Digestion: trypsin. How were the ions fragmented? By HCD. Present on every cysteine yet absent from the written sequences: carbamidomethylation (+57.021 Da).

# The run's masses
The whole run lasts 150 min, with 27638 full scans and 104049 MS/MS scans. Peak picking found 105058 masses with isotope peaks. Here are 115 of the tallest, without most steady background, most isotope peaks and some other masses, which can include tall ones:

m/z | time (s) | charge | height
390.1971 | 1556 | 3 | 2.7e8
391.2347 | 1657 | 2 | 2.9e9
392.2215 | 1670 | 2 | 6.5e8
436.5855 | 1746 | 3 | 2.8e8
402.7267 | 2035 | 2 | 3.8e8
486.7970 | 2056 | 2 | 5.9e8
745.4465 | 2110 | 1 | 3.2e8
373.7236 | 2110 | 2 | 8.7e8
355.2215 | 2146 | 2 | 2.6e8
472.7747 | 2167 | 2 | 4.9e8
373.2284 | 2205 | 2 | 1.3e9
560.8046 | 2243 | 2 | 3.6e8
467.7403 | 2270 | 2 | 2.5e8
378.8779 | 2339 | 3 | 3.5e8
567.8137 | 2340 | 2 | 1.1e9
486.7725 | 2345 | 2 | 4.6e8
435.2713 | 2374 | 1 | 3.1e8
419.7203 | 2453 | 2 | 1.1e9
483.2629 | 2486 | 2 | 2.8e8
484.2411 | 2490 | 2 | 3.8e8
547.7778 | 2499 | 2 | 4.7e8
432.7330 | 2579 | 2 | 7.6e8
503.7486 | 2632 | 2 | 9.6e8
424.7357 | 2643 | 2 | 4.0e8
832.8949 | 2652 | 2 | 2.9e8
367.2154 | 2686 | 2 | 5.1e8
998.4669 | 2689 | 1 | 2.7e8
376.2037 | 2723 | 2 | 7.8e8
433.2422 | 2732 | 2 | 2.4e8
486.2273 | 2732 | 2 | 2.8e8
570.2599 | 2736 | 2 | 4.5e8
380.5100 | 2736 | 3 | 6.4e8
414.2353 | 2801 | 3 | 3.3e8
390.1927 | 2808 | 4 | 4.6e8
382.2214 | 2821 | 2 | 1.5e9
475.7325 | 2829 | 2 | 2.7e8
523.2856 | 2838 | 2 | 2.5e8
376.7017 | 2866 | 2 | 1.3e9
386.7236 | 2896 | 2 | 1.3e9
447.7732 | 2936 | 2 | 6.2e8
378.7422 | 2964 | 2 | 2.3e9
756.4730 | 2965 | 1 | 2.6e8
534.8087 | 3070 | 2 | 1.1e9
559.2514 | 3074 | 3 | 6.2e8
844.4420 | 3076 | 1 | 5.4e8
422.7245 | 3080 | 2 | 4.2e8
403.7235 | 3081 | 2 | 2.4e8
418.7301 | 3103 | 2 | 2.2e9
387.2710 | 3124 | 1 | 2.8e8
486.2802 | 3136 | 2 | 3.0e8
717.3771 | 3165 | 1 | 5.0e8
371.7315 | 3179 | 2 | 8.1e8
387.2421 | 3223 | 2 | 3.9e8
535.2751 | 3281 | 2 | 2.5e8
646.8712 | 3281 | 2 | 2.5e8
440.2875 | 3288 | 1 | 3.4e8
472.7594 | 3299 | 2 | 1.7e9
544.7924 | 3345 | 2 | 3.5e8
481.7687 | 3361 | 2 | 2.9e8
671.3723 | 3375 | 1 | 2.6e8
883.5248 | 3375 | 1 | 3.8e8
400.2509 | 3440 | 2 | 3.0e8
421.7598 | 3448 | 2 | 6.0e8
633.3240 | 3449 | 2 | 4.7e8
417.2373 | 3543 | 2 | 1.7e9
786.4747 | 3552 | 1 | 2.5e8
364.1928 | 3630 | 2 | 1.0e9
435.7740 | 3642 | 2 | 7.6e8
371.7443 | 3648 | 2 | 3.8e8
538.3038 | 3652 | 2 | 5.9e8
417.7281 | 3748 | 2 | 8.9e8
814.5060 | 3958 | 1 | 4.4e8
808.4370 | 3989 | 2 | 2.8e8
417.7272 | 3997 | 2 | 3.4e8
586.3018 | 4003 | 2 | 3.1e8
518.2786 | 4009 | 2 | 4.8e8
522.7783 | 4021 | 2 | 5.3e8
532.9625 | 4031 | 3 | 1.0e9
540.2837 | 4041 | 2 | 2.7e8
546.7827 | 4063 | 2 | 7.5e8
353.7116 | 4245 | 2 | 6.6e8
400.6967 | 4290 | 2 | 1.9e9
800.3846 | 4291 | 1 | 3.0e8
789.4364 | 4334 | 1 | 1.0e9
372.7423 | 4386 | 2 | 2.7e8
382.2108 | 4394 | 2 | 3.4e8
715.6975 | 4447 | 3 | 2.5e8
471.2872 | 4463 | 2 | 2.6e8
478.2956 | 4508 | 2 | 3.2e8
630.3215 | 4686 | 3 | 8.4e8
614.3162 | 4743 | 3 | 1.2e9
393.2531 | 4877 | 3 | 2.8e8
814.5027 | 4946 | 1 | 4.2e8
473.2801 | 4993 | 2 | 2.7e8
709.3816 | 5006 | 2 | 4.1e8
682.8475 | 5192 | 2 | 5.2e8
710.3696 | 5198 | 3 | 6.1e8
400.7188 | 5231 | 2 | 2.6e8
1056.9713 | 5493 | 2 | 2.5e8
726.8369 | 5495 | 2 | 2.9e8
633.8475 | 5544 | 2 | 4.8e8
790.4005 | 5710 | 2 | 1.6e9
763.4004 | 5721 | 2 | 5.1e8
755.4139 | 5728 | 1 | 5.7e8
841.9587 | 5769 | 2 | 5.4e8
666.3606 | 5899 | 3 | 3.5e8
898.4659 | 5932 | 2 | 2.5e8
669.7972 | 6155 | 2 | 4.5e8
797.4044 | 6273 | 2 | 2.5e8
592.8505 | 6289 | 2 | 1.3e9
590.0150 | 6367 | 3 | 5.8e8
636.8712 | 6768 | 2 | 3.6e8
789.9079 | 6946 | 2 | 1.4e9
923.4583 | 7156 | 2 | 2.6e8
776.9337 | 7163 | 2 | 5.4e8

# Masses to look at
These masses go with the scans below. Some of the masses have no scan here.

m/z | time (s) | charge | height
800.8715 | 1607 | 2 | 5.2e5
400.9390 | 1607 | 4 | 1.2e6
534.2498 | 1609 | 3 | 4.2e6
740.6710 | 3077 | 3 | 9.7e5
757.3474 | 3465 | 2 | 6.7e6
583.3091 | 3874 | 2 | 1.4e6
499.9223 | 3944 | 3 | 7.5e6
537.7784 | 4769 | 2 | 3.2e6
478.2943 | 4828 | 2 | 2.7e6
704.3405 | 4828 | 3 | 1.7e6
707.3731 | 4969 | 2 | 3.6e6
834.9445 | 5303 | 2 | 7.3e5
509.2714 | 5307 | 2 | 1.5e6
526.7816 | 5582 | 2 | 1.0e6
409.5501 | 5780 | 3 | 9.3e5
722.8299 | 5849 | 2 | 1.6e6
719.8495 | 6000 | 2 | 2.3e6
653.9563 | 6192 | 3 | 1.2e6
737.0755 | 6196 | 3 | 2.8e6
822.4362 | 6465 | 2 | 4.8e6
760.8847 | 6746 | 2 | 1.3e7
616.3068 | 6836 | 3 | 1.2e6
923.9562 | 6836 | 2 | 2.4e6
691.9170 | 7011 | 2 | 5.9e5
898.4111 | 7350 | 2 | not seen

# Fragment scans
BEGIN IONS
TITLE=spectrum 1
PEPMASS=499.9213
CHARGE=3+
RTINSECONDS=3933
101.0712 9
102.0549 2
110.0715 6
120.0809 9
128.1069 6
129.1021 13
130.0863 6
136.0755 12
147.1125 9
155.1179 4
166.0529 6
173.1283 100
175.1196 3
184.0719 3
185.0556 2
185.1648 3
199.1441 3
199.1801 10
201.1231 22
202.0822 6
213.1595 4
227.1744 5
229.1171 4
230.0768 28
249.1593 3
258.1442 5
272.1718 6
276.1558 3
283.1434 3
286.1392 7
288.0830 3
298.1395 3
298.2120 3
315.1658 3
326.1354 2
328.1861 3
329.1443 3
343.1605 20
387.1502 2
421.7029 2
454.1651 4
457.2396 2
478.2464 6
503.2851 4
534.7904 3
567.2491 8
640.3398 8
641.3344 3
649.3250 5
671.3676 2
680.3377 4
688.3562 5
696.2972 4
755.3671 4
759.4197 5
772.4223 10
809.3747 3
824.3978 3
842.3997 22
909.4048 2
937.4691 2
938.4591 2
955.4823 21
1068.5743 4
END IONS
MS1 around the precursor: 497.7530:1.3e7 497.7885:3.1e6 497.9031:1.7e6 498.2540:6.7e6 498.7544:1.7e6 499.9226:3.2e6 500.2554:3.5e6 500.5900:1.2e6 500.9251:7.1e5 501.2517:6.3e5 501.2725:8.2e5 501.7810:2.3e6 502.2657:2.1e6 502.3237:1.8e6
Peptide: TVNDILSDHNIEK, probability 99%
Matched peaks:
102.0549 → immonium E
110.0715 → immonium H
129.1021 → y1-H2O
130.0863 → y1-NH3
147.1125 → y1
173.1283 → a2
199.1801 → int. IL-CO
201.1231 → b2
202.0822 → int. ND-CO
227.1744 → int. IL
229.1171 → int. DI
230.0768 → int. ND
258.1442 → y2-H2O
276.1558 → y2
298.1395 → b3-NH3
315.1658 → b3
329.1443 → int. VND
343.1605 → int. NDI
421.7029 → y7++
454.1651 → int. SDHN
478.2464 → y8++
503.2851 → y4
534.7904 → y9++
640.3398 → y5
649.3250 → y11++
755.3671 → y6
842.3997 → y7
937.4691 → y8-H2O
938.4591 → y8-NH3
955.4823 → y8
1068.5743 → y9

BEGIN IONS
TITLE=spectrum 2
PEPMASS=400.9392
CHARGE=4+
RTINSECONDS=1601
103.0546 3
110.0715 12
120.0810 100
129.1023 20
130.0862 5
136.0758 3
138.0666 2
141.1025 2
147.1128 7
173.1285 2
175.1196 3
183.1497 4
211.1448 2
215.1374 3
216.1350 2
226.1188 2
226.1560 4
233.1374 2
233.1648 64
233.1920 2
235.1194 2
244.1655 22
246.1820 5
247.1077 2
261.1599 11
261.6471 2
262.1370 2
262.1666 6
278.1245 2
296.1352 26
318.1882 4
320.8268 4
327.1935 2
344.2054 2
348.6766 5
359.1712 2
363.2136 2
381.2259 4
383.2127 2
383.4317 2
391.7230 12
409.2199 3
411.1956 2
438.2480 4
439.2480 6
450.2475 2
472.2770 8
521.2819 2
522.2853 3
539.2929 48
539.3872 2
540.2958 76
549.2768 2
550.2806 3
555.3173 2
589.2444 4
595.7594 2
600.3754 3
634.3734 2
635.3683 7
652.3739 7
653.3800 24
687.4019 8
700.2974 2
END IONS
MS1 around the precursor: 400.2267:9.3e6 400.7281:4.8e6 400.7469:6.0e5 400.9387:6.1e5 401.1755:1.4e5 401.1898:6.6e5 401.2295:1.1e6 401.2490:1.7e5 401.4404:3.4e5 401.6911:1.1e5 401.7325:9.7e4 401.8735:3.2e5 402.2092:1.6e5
Peptide: APLEDDDKKPDDDK, probability 90%
Matched peaks:
129.1023 → y1-H2O
130.0862 → y1-NH3
141.1025 → a2
147.1128 → y1
262.1370 → y2
320.8268 → y8+++
359.1712 → y6++
589.2444 → y5
595.7594 → y10++

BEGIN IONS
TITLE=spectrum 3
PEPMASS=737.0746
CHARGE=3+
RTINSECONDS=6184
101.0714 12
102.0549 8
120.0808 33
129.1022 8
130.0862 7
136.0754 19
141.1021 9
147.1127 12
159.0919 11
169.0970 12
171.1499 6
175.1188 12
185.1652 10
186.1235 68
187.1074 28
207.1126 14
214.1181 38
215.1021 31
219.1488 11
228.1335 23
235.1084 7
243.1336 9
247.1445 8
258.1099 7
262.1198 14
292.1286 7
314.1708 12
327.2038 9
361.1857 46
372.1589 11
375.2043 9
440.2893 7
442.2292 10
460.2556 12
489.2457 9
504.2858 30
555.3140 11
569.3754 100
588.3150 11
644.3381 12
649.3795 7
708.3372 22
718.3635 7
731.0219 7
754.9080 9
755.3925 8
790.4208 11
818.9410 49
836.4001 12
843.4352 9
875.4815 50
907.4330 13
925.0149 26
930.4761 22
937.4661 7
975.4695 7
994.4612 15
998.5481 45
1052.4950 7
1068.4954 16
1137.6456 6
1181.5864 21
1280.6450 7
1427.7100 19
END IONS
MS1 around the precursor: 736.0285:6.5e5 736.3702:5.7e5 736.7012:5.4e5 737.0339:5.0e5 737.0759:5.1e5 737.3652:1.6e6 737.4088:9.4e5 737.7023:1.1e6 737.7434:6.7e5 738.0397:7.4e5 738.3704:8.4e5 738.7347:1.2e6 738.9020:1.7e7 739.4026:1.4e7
Peptide: NVFVIGATNRPDQIDPAILR, probability 65%; or NVFVIGATNRPDQIDPALLR, probability 25%
Matched peaks for the first candidate:
101.0714 → immonium Q
120.0808 → immonium F
141.1021 → int. PA-CO
169.0970 → int. PA
175.1188 → y1
186.1235 → a2
214.1181 → b2
219.1488 → int. VF-CO
247.1445 → int. VF
361.1857 → b3
460.2556 → b4
569.3754 → y5
754.9080 → y13++
790.4208 → y14++
818.9410 → y15++
875.4815 → y16++
925.0149 → y17++
998.5481 → y18++

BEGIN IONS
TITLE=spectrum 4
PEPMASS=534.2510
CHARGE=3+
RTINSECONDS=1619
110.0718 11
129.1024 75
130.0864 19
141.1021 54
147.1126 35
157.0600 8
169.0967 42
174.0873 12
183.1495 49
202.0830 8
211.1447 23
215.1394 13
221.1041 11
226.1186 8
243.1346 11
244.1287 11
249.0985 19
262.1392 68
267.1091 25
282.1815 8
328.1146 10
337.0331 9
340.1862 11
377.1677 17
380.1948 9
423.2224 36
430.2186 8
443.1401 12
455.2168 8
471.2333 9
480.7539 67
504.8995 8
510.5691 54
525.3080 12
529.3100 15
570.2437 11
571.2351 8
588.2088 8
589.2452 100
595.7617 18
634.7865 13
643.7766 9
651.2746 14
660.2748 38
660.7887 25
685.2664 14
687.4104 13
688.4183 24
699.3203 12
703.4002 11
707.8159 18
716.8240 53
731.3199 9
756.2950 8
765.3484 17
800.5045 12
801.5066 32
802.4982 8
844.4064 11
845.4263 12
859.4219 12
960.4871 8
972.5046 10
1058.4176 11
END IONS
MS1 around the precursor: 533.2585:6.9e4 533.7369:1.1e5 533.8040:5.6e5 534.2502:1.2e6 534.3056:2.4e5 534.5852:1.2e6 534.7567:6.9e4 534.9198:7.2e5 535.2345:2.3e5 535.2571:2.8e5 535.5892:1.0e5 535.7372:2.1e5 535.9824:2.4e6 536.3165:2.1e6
The same neutral mass as scan 2, in a different charge state and at about the same time. Recurring here: scan 2's y1, y2, y5 and y10++.
Peptide: APLEDDDKKPDDDK, probability 99%
Matched peaks:
129.1024 → y1-H2O
130.0864 → y1-NH3
141.1021 → a2
147.1126 → y1
169.0967 → b2
183.1495 → int. PL-CO
211.1447 → int. PL
215.1394 → int. LE-CO
243.1346 → int. LE
244.1287 → y2-H2O
262.1392 → y2
282.1815 → b3
328.1146 → int. PDD
340.1862 → int. PLE
377.1677 → y3
423.2224 → y7++
443.1401 → int. PDDD
510.5691 → y13+++
570.2437 → int. PLEDD
571.2351 → y5-H2O
589.2452 → y5
595.7617 → y10++
651.2746 → y11-H2O++
660.2748 → y11++
685.2664 → int. PLEDDD
699.3203 → y6-H2O
707.8159 → y12-H2O++
716.8240 → y12++
756.2950 → b7
765.3484 → y13++
845.4263 → y7

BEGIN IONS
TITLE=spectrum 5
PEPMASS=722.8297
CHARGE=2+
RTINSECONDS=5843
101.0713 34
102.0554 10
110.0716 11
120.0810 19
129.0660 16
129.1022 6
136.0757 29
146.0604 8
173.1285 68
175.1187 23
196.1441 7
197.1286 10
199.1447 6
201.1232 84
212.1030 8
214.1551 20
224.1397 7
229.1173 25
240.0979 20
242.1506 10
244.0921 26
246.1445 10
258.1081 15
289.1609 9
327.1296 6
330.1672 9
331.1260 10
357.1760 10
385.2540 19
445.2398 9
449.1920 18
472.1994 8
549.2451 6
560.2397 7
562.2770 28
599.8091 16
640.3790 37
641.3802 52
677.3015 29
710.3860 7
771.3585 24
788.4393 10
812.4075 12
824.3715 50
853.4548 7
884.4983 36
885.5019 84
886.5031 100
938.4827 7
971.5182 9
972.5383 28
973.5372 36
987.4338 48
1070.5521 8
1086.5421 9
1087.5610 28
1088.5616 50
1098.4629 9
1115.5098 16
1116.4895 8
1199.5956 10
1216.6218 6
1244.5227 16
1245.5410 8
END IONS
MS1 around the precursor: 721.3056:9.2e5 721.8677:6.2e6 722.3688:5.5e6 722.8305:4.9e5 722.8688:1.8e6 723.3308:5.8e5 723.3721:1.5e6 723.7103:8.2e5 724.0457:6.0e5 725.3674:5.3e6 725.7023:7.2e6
Peptide: SIEQYFDICNR, probability 99%
Matched peaks:
101.0713 → immonium Q
102.0554 → immonium E
120.0810 → immonium F
136.0757 → immonium Y
173.1285 → a2
175.1187 → y1
201.1232 → b2
289.1609 → y2
330.1672 → b3
449.1920 → y3
549.2451 → y8-H2O++
562.2770 → y4
677.3015 → y5
824.3715 → y6
987.4338 → y7
1098.4629 → y8-NH3
1244.5227 → y9
Likely interfering peptide: DLQDSPFPSAPLR, charge 2, m/z 721.87; its peaks: b2 229.1173, b3 357.1760, y3 385.2540, y6 640.3790, y8 884.4983

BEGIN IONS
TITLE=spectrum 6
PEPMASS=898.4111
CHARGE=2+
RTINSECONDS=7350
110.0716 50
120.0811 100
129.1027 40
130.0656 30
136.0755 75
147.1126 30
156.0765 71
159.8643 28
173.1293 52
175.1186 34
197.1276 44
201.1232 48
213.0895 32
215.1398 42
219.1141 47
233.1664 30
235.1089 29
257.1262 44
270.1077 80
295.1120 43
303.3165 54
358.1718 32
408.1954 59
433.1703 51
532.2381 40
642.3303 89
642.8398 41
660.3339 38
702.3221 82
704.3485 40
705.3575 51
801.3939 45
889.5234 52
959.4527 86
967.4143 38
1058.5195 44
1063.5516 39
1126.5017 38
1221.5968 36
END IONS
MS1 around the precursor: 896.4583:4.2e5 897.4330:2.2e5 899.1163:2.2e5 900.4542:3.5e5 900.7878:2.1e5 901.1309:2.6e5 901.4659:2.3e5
Peptide: AFSPGDYVSAVTGWTTH, probability 90%
Matched peaks:
110.0716 → immonium H
120.0811 → immonium F
136.0755 → immonium Y
156.0765 → y1
219.1141 → b2
257.1262 → y2
270.1077 → int. PGD
358.1718 → y3
433.1703 → int. PGDY
532.2381 → int. PGDYV
702.3221 → y6
801.3939 → y7
959.4527 → y9
1058.5195 → y10
1221.5968 → y11

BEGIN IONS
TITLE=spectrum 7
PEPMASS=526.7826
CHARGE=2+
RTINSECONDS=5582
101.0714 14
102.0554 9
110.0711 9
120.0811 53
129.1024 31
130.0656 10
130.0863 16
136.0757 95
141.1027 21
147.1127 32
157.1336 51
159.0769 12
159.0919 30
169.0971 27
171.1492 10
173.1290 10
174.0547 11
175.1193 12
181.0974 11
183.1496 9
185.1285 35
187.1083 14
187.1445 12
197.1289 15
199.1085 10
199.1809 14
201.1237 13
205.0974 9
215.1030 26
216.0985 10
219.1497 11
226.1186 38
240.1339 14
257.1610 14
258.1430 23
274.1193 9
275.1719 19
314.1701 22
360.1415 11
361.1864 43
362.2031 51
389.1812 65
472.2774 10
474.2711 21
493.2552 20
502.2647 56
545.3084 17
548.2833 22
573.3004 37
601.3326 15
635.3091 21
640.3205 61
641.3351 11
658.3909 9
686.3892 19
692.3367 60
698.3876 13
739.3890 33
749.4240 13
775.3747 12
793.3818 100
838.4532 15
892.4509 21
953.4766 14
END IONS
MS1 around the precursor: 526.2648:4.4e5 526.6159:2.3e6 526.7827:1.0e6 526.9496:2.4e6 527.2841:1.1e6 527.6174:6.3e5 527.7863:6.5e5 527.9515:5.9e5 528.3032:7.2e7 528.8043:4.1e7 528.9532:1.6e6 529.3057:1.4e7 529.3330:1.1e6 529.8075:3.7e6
Peptide: VDVVFGW[Trp->Kynurenin]AR, probability 85%
Matched peaks:
120.0811 → immonium F
159.0919 → immonium W
175.1193 → y1
187.1083 → a2
215.1030 → b2
314.1701 → b3
493.2552 → y4
640.3205 → y5
739.3890 → y6
838.4532 → y7
953.4766 → y8

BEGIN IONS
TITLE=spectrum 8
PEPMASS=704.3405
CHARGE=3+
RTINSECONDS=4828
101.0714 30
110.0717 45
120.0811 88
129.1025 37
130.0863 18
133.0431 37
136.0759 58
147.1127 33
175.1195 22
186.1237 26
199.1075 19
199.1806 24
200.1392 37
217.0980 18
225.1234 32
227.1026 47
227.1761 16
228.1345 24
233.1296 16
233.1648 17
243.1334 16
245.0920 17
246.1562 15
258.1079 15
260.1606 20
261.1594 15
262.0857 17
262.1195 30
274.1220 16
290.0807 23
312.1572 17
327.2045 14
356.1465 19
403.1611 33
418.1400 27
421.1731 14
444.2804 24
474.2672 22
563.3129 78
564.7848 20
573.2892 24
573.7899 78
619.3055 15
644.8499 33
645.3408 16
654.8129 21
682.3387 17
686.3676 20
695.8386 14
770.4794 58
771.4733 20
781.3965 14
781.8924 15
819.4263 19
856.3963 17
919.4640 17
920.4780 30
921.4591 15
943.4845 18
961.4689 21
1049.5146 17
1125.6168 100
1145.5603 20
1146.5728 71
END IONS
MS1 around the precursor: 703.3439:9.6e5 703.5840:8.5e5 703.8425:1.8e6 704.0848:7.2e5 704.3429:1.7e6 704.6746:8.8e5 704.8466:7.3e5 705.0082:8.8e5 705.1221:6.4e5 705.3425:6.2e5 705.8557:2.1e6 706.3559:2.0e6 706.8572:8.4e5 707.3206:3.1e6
Peptide: [Acetyl]-SICEQYYPEEPTKPTVK, probability 90%
Matched peaks:
101.0714 → immonium Q
129.1025 → y1-H2O
130.0863 → y1-NH3
133.0431 → immonium C(cam)
136.0759 → immonium Y
147.1127 → y1
225.1234 → b2-H2O
243.1334 → b2
327.2045 → int. PTK
356.1465 → int. PEE
403.1611 → b3
418.1400 → int. CEQ
421.1731 → int. EQY
444.2804 → y4
563.3129 → y10++
644.8499 → y11++
682.3387 → int. PEEPTK
770.4794 → y7
781.3965 → y13-H2O++
781.8924 → y13-NH3++
1125.6168 → y10

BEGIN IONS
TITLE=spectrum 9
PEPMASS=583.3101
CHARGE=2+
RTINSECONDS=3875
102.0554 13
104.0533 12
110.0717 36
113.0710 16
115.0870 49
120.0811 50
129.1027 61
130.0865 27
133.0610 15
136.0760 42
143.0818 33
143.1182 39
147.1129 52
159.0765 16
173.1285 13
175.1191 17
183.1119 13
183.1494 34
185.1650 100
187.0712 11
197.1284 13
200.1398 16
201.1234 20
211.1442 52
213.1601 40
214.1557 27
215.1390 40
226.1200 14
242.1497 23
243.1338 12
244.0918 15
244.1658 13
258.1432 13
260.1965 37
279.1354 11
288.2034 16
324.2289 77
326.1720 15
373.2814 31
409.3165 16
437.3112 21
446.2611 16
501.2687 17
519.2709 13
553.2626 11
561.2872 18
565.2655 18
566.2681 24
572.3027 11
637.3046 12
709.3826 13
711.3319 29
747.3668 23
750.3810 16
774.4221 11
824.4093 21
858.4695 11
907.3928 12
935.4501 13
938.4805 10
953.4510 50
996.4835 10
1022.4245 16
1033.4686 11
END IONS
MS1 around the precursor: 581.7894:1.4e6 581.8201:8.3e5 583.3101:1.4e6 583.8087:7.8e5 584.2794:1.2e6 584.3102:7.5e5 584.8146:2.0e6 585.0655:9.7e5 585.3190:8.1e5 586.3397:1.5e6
Peptide: LVELSANEYK, probability 99%
Matched peaks:
102.0554 → immonium E
129.1027 → y1-H2O
130.0865 → y1-NH3
136.0760 → immonium Y
147.1129 → y1
185.1650 → a2
213.1601 → b2
553.2626 → y4
709.3826 → b7-H2O
711.3319 → y6
824.4093 → y7
935.4501 → y8-H2O
953.4510 → y8

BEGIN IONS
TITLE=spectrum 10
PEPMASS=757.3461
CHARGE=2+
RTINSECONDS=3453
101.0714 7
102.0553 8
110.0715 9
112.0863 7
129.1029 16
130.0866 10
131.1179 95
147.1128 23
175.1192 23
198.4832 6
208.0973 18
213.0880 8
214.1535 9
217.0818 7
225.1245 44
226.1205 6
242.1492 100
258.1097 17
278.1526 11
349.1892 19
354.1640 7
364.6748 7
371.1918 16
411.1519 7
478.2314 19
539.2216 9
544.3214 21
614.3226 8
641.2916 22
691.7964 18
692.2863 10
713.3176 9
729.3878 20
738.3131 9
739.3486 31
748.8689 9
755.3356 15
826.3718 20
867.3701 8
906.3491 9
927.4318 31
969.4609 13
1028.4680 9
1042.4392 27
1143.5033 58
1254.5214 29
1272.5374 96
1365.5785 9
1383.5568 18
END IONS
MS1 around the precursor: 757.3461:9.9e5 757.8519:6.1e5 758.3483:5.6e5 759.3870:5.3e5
Peptide: LQETDTANYEAMK, probability 99%
Matched peaks:
101.0714 → immonium Q
102.0553 → immonium E
129.1029 → y1-H2O
130.0866 → y1-NH3
147.1128 → y1
214.1535 → a2
217.0818 → int. TD
225.1245 → b2-NH3
242.1492 → b2
258.1097 → int. QE
278.1526 → y2
349.1892 → y3
354.1640 → b3-NH3
371.1918 → b3
478.2314 → y4
641.2916 → y5
691.7964 → y12-H2O++
692.2863 → y12-NH3++
738.3131 → y6-NH3
755.3356 → y6
826.3718 → y7
927.4318 → y8
1042.4392 → y9
1143.5033 → y10
1254.5214 → y11-H2O
1272.5374 → y11
1383.5568 → y12-NH3

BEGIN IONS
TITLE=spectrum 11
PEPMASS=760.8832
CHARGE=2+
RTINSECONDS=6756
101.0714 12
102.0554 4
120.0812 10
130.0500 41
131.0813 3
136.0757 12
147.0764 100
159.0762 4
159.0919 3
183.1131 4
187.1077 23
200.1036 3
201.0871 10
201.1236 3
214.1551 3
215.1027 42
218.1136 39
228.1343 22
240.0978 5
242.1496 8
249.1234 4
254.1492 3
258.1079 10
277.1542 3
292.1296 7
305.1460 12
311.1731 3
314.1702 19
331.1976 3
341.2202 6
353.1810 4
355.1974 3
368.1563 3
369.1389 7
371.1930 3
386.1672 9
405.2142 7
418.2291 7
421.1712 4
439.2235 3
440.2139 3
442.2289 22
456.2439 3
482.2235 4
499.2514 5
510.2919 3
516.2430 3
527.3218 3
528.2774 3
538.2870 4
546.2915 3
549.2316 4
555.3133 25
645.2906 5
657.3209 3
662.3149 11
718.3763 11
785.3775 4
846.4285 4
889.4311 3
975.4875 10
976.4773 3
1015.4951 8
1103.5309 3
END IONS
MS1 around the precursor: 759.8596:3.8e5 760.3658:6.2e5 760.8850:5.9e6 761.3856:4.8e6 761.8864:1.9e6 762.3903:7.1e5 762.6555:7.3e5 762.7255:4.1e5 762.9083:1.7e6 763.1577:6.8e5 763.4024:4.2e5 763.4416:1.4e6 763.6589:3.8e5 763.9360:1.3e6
Peptide: DVVQLYQEQLSAQ, probability 99%
Matched peaks:
101.0714 → immonium Q
102.0554 → immonium E
130.0500 → y1-NH3
131.0813 → int. SA-CO
136.0757 → immonium Y
147.0764 → y1
159.0762 → int. SA
183.1131 → int. LS-H2O
187.1077 → a2
200.1036 → y2-H2O
201.0871 → y2-NH3
201.1236 → int. LS
214.1551 → int. QL-CO
215.1027 → b2
218.1136 → y2
228.1343 → int. VQ
240.0978 → int. QE-H2O
242.1496 → int. QL
258.1079 → int. QE
277.1542 → int. LY
292.1296 → int. YQ
305.1460 → y3
314.1702 → b3
341.2202 → int. VQL
353.1810 → int. EQL-H2O
368.1563 → int. QEQ-H2O
371.1930 → int. EQL
386.1672 → int. QEQ
405.2142 → int. QLY
418.2291 → y4
421.1712 → int. YQE
442.2289 → b4
499.2514 → int. QEQL
527.3218 → a5
528.2774 → y5-H2O
538.2870 → b5-NH3
546.2915 → y5
549.2316 → int. YQEQ
555.3133 → b5
657.3209 → y6-H2O
718.3763 → b6
785.3775 → y7-H2O
846.4285 → b7
1103.5309 → b9

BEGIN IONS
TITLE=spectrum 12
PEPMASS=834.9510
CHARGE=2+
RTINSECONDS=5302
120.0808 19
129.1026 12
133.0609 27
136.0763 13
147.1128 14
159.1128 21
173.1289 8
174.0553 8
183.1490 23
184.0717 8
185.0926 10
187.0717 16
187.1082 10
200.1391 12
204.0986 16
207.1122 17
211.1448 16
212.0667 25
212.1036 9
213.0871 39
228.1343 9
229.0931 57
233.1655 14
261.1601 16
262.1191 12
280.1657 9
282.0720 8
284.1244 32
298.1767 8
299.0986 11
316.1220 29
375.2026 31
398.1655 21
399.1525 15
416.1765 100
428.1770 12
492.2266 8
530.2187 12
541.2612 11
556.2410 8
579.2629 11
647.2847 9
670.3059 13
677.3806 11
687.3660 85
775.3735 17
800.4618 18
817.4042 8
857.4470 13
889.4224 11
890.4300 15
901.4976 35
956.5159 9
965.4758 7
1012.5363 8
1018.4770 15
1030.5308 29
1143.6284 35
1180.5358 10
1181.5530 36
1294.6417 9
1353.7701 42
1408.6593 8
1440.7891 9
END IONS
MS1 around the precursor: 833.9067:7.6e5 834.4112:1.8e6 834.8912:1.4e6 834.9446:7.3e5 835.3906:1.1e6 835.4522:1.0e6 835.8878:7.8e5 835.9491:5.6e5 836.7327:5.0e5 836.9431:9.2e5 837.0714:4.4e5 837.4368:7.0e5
Peptide: NNSPILETLPSNEIK, probability 90%
Matched peaks:
129.1026 → y1-H2O
147.1128 → y1
212.0667 → b2-NH3
229.0931 → b2
280.1657 → int. SPI-H2O
298.1767 → int. SPI
299.0986 → b3-NH3
316.1220 → b3
428.1770 → int. PSNE
541.2612 → int. PSNEI
677.3806 → y12++
687.3660 → y6
800.4618 → y7
901.4976 → y8
965.4758 → b9-NH3
1012.5363 → y9-H2O
1030.5308 → y9
1143.6284 → y10
1353.7701 → y12
1440.7891 → y13

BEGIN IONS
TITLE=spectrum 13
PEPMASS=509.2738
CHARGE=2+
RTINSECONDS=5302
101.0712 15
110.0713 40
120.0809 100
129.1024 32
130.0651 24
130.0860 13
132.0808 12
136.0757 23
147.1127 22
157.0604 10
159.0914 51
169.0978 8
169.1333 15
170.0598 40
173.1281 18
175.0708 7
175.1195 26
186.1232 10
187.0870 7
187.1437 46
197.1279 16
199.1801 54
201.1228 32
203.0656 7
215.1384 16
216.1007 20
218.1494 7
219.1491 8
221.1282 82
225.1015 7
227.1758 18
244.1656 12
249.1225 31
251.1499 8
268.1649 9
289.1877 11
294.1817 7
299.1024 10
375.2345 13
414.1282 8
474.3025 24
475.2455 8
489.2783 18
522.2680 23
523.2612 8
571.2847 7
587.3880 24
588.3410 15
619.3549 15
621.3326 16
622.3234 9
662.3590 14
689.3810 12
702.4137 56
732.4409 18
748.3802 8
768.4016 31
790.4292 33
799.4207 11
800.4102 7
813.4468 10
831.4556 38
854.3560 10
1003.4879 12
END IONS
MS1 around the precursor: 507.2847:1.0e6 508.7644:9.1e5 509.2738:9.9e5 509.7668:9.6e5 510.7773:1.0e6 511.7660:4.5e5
Peptide: WEDIVSLR, probability 99%
Matched peaks:
159.0914 → immonium W
175.1195 → y1
375.2345 → y3
474.3025 → y4
587.3880 → y5
702.4137 → y6
813.4468 → y7-H2O
831.4556 → y7

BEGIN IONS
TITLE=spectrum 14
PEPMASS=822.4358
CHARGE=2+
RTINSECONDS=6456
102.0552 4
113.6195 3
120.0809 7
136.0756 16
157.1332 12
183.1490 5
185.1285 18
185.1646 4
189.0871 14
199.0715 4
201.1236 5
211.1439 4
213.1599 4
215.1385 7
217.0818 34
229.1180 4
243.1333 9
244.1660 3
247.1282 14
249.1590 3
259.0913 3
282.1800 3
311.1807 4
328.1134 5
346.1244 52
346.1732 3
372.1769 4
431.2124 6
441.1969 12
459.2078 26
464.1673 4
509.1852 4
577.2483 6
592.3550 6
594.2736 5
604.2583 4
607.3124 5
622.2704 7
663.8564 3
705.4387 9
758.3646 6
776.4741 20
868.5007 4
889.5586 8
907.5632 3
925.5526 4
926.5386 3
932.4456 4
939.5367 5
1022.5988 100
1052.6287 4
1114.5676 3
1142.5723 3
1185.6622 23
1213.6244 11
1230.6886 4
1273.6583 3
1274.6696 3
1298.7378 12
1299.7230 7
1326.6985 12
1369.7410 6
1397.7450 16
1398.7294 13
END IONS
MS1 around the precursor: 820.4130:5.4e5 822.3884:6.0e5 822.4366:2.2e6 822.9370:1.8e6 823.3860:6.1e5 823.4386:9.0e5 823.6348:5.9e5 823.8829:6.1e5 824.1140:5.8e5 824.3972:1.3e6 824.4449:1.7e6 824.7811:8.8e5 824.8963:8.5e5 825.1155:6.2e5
Peptide: SEELYPGRPLAIALD, probability 99%
Matched peaks:
102.0552 → immonium E
136.0756 → immonium Y
157.1332 → int. LA-CO
183.1490 → int. PL-CO
185.1285 → int. LA
189.0871 → a2
199.0715 → b2-H2O
211.1439 → int. PL
215.1385 → int. EL-CO
217.0818 → b2
229.1180 → y2-H2O
243.1333 → int. EL
247.1282 → y2
259.0913 → int. EE
282.1800 → int. PLA
311.1807 → int. PGR
328.1134 → b3-H2O
346.1244 → b3
372.1769 → int. EEL
431.2124 → a4
441.1969 → b4-H2O
459.2078 → b4
592.3550 → int. PGRPLA
594.2736 → a5
604.2583 → b5-H2O
607.3124 → b11++
622.2704 → b5
663.8564 → b12++
925.5526 → y9
932.4456 → b8
1022.5988 → y10
1142.5723 → b10
1185.6622 → y11
1213.6244 → b11
1298.7378 → y12
1326.6985 → b12
1369.7410 → a13
1397.7450 → b13

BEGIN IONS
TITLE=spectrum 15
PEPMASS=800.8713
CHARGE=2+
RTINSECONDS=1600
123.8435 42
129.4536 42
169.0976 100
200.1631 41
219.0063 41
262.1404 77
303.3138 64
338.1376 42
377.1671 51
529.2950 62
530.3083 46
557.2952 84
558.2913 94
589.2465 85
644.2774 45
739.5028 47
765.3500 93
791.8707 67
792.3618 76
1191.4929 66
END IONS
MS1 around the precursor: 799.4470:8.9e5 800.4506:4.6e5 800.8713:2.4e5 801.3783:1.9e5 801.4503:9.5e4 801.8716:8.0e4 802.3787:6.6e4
The same neutral mass as scan 4, at another charge and at about the same time. Shared peaks include that scan's b2, y2, y3, y5 and y13++.
Peptide: APLEDDDKKPDDDK, probability 90%
Matched peaks:
169.0976 → b2
262.1404 → y2
377.1671 → y3
589.2465 → y5
765.3500 → y13++
791.8707 → precursor-H2O++
792.3618 → precursor-NH3++

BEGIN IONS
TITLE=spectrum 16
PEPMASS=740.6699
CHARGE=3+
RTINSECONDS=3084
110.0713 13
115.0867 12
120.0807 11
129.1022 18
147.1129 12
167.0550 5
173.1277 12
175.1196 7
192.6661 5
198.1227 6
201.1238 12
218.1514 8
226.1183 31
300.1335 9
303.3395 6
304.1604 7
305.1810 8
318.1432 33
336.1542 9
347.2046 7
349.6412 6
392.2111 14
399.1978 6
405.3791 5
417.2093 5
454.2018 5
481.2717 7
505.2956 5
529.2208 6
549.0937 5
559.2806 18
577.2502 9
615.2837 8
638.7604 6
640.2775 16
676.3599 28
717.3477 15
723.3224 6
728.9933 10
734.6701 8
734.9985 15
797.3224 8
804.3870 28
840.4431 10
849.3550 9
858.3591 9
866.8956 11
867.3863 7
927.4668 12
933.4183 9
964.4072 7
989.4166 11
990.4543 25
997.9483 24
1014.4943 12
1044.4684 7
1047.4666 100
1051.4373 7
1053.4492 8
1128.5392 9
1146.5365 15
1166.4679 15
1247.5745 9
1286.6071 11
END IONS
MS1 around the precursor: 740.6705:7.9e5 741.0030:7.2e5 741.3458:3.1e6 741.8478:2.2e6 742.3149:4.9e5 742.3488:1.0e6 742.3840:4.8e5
Peptide: PQFDHGDHGTNSSSTFISSAK, probability 99%
Matched peaks:
110.0713 → immonium H
120.0807 → immonium F
129.1022 → y1-H2O
147.1129 → y1
198.1227 → a2
201.1238 → y2-NH3
218.1514 → y2
226.1183 → b2
305.1810 → y3
318.1432 → int. STF-H2O
336.1542 → int. STF
392.2111 → y4
505.2956 → y5
638.7604 → b12-NH3++
734.6701 → precursor-H2O+++
734.9985 → precursor-NH3+++
797.3224 → b7
840.4431 → y8
849.3550 → b16-H2O++
858.3591 → b16++
866.8956 → y17++
927.4668 → y9
989.4166 → y19-NH3++
997.9483 → y19++
1014.4943 → y10
1053.4492 → y20-NH3++
1128.5392 → y11
1286.6071 → y13

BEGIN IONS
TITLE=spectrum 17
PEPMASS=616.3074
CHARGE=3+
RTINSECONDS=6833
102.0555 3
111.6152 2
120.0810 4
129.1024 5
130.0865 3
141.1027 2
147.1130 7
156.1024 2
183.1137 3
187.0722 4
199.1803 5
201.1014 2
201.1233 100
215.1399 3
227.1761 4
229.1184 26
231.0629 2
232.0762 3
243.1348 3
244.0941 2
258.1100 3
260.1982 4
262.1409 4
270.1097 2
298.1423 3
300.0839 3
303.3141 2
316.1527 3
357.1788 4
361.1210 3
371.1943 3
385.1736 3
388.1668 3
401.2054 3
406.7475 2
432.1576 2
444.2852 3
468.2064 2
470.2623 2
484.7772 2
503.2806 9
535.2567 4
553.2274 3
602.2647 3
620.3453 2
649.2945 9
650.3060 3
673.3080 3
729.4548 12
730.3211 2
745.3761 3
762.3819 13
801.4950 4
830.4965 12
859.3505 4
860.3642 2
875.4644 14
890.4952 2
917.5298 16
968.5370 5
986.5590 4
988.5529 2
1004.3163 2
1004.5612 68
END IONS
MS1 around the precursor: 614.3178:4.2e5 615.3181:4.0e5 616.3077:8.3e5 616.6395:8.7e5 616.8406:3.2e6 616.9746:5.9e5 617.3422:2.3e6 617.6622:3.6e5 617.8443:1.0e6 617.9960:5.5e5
Peptide: ACEALGAGEILLNCIDK, probability 99%
Matched peaks:
102.0555 → immonium E
129.1024 → y1-H2O
130.0865 → y1-NH3
147.1130 → y1
232.0762 → b2
262.1409 → y2
316.1527 → y5-H2O++
361.1210 → b3
432.1576 → b4
535.2567 → y4
602.2647 → b6
649.2945 → y5
673.3080 → b7
730.3211 → b8
762.3819 → y6
859.3505 → b9
875.4644 → y7
988.5529 → y8

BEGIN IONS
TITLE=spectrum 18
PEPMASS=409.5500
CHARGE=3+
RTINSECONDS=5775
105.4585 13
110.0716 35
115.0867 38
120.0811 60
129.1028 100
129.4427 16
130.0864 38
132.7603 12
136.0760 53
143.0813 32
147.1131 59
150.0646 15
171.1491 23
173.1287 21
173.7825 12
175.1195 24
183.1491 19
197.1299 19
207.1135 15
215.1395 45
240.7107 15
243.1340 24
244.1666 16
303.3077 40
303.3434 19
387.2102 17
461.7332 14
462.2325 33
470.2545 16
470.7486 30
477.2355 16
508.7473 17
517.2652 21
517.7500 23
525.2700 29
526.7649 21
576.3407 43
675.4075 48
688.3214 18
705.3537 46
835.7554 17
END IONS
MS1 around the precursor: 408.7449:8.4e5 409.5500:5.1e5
Peptide: none found

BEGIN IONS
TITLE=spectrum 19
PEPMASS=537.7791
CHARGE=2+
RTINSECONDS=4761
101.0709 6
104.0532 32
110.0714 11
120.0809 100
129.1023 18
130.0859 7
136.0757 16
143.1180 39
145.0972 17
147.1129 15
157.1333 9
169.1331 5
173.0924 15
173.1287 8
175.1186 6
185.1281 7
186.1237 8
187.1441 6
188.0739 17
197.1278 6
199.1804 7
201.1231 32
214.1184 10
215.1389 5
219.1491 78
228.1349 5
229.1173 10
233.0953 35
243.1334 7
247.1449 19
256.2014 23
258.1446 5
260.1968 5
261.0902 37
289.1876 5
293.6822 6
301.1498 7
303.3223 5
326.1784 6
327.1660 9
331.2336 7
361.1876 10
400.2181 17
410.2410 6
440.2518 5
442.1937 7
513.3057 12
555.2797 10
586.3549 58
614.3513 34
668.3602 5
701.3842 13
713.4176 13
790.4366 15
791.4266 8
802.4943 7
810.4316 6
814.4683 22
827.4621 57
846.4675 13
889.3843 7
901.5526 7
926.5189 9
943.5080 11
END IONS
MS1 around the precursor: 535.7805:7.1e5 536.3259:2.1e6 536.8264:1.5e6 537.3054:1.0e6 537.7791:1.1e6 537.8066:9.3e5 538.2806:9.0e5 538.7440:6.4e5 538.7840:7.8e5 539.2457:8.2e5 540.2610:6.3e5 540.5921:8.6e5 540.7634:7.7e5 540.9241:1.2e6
Peptide: MEIDPSAALK, probability 99%
Matched peaks:
104.0532 → immonium M
129.1023 → y1-H2O
130.0859 → y1-NH3
147.1129 → y1
233.0953 → a2
260.1968 → y2
261.0902 → b2
293.6822 → y6++
327.1660 → int. PSAA
331.2336 → y3
440.2518 → int. PSAAL
586.3549 → y6
701.3842 → y7
814.4683 → y8
943.5080 → y9

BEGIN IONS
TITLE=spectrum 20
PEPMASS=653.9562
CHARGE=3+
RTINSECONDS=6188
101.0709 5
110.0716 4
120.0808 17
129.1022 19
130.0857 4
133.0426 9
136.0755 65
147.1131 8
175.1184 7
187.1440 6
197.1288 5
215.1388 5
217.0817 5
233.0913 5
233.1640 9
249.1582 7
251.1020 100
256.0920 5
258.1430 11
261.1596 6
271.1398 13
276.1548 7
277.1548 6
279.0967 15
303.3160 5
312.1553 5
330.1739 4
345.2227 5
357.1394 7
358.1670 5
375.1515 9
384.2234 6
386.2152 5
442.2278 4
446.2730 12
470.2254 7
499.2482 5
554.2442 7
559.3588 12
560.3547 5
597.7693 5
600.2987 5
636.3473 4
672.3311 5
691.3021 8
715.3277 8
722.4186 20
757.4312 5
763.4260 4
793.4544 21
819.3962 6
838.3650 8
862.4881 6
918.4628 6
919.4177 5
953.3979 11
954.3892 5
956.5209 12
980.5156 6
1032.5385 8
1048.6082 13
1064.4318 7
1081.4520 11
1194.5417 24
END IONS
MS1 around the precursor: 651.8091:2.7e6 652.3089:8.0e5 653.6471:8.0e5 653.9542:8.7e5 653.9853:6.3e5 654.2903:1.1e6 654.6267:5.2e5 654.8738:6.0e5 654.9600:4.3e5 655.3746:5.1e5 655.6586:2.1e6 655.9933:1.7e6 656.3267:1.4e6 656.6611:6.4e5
Peptide: DYGTDTILQDFHYDEK, probability 99%
Matched peaks:
101.0709 → immonium Q
110.0716 → immonium H
120.0808 → immonium F
129.1022 → y1-H2O
130.0857 → y1-NH3
136.0755 → immonium Y
147.1131 → y1
187.1440 → int. TI-CO
197.1288 → int. TI-H2O
215.1388 → int. TI
217.0817 → int. TD
251.1020 → a2
258.1430 → y2-H2O
276.1548 → y2
279.0967 → b2
375.1515 → int. GTDT
554.2442 → y4
597.7693 → y9++
691.3021 → y5
838.3650 → y6
953.3979 → y7
1064.4318 → y8-NH3
1081.4520 → y8
1194.5417 → y9

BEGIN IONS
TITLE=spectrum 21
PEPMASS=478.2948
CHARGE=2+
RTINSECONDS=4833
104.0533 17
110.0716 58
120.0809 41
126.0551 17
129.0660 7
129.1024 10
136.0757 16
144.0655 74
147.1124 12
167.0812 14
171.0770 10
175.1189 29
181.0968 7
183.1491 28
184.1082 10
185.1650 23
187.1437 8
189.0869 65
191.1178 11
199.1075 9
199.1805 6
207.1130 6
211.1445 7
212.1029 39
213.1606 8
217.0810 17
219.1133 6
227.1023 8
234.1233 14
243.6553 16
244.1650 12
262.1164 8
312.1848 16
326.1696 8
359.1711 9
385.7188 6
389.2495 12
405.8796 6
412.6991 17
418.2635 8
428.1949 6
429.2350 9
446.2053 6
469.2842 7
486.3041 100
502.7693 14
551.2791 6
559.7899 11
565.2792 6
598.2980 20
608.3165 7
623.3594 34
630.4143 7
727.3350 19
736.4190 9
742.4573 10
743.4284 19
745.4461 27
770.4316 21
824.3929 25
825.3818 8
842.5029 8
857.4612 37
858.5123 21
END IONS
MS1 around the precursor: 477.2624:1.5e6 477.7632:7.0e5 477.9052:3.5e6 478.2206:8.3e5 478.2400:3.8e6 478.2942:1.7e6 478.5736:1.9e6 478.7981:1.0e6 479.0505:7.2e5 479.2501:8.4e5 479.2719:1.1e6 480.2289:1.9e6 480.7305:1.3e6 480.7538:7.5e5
Peptide: PLDVITGIK, probability 45%
Matched peaks:
129.1024 → y1-H2O
147.1124 → y1
183.1491 → a2
211.1445 → b2
326.1696 → b3
418.2635 → y4
469.2842 → precursor-H2O++
630.4143 → y6
745.4461 → y7

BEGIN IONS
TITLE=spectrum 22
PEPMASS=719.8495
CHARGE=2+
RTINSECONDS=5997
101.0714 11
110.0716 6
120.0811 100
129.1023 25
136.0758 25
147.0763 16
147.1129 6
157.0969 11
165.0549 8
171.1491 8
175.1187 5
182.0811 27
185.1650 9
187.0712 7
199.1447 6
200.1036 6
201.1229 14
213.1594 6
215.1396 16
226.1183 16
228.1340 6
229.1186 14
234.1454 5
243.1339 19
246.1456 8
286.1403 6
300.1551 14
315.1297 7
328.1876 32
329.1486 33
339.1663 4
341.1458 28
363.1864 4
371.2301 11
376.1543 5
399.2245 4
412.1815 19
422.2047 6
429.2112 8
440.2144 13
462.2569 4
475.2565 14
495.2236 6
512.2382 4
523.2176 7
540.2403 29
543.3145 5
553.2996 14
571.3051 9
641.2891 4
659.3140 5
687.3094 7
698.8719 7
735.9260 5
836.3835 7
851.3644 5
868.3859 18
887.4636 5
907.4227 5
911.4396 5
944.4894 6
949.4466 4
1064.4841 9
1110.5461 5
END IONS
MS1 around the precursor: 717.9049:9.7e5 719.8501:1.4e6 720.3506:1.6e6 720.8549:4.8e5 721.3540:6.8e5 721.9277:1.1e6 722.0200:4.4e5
Peptide: IEGVATPQDAQFY, probability 99%
Matched peaks:
101.0714 → immonium Q
120.0811 → immonium F
136.0758 → immonium Y
182.0811 → y1
215.1396 → a2
228.1340 → int. GVA
243.1339 → b2
286.1403 → int. EGV
300.1551 → b3
315.1297 → int. QDA
329.1486 → y2
341.1458 → int. PQD
371.2301 → a4
399.2245 → b4
412.1815 → int. PQDA
540.2403 → int. PQDAQ
543.3145 → a6
553.2996 → b6-H2O
571.3051 → b6
687.3094 → int. PQDAQF
851.3644 → y7-NH3
868.3859 → y7
911.4396 → b9
1110.5461 → b11

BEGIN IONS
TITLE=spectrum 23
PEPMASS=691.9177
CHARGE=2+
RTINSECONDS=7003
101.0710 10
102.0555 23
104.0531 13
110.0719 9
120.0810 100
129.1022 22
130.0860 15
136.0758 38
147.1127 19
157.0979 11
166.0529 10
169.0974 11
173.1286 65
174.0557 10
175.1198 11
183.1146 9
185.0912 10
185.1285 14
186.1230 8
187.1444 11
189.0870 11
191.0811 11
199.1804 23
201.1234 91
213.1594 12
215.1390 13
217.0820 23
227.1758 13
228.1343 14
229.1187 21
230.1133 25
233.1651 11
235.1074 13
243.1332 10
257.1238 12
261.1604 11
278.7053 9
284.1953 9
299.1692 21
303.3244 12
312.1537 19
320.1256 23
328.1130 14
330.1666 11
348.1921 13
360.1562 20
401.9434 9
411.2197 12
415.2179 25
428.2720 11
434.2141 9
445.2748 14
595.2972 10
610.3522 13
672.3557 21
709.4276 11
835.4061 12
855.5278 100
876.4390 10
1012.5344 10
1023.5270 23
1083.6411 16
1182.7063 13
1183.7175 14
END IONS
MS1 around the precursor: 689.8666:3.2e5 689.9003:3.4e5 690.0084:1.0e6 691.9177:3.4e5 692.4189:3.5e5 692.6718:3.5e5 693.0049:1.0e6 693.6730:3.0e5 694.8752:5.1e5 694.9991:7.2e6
Peptide: TVVDIPSLIQAVK, probability 99%
Matched peaks:
101.0710 → immonium Q
129.1022 → y1-H2O
130.0860 → y1-NH3
147.1127 → y1
173.1286 → a2
183.1146 → b2-H2O
201.1234 → b2
299.1692 → int. QAV
415.2179 → b4
428.2720 → y8++
445.2748 → y4
610.3522 → int. PSLIQA
855.5278 → y8
1083.6411 → y10
1182.7063 → y11
1183.7175 → y11 M+1

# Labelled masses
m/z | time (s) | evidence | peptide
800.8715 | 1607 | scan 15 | APLEDDDKKPDDDK
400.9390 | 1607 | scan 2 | APLEDDDKKPDDDK
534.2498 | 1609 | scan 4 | APLEDDDKKPDDDK
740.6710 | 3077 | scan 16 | PQFDHGDHGTNSSSTFISSAK
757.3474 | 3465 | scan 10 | LQETDTANYEAMK
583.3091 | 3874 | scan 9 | LVELSANEYK
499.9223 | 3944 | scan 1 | TVNDILSDHNIEK
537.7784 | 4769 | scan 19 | MEIDPSAALK
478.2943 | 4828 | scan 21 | PLDVITGIK (only a guess)
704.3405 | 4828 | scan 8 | [Acetyl]-SICEQYYPEEPTKPTVK
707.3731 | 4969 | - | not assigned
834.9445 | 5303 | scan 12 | NNSPILETLPSNEIK
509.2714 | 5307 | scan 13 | WEDIVSLR
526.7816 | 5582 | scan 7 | VDVVFGW[Trp->Kynurenin]AR
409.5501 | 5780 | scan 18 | not assigned
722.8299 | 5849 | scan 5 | SIEQYFDICNR
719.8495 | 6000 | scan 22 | IEGVATPQDAQFY
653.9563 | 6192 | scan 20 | DYGTDTILQDFHYDEK
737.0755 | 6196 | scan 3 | NVFVIGATNRPDQIDPAILR (I or L uncertain)
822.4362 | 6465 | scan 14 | SEELYPGRPLAIALD
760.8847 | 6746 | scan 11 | DVVQLYQEQLSAQ
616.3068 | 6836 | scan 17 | ACEALGAGEILLNCIDK
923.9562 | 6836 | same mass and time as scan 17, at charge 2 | ACEALGAGEILLNCIDK
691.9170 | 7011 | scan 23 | TVVDIPSLIQAVK
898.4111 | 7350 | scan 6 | AFSPGDYVSAVTGWTTH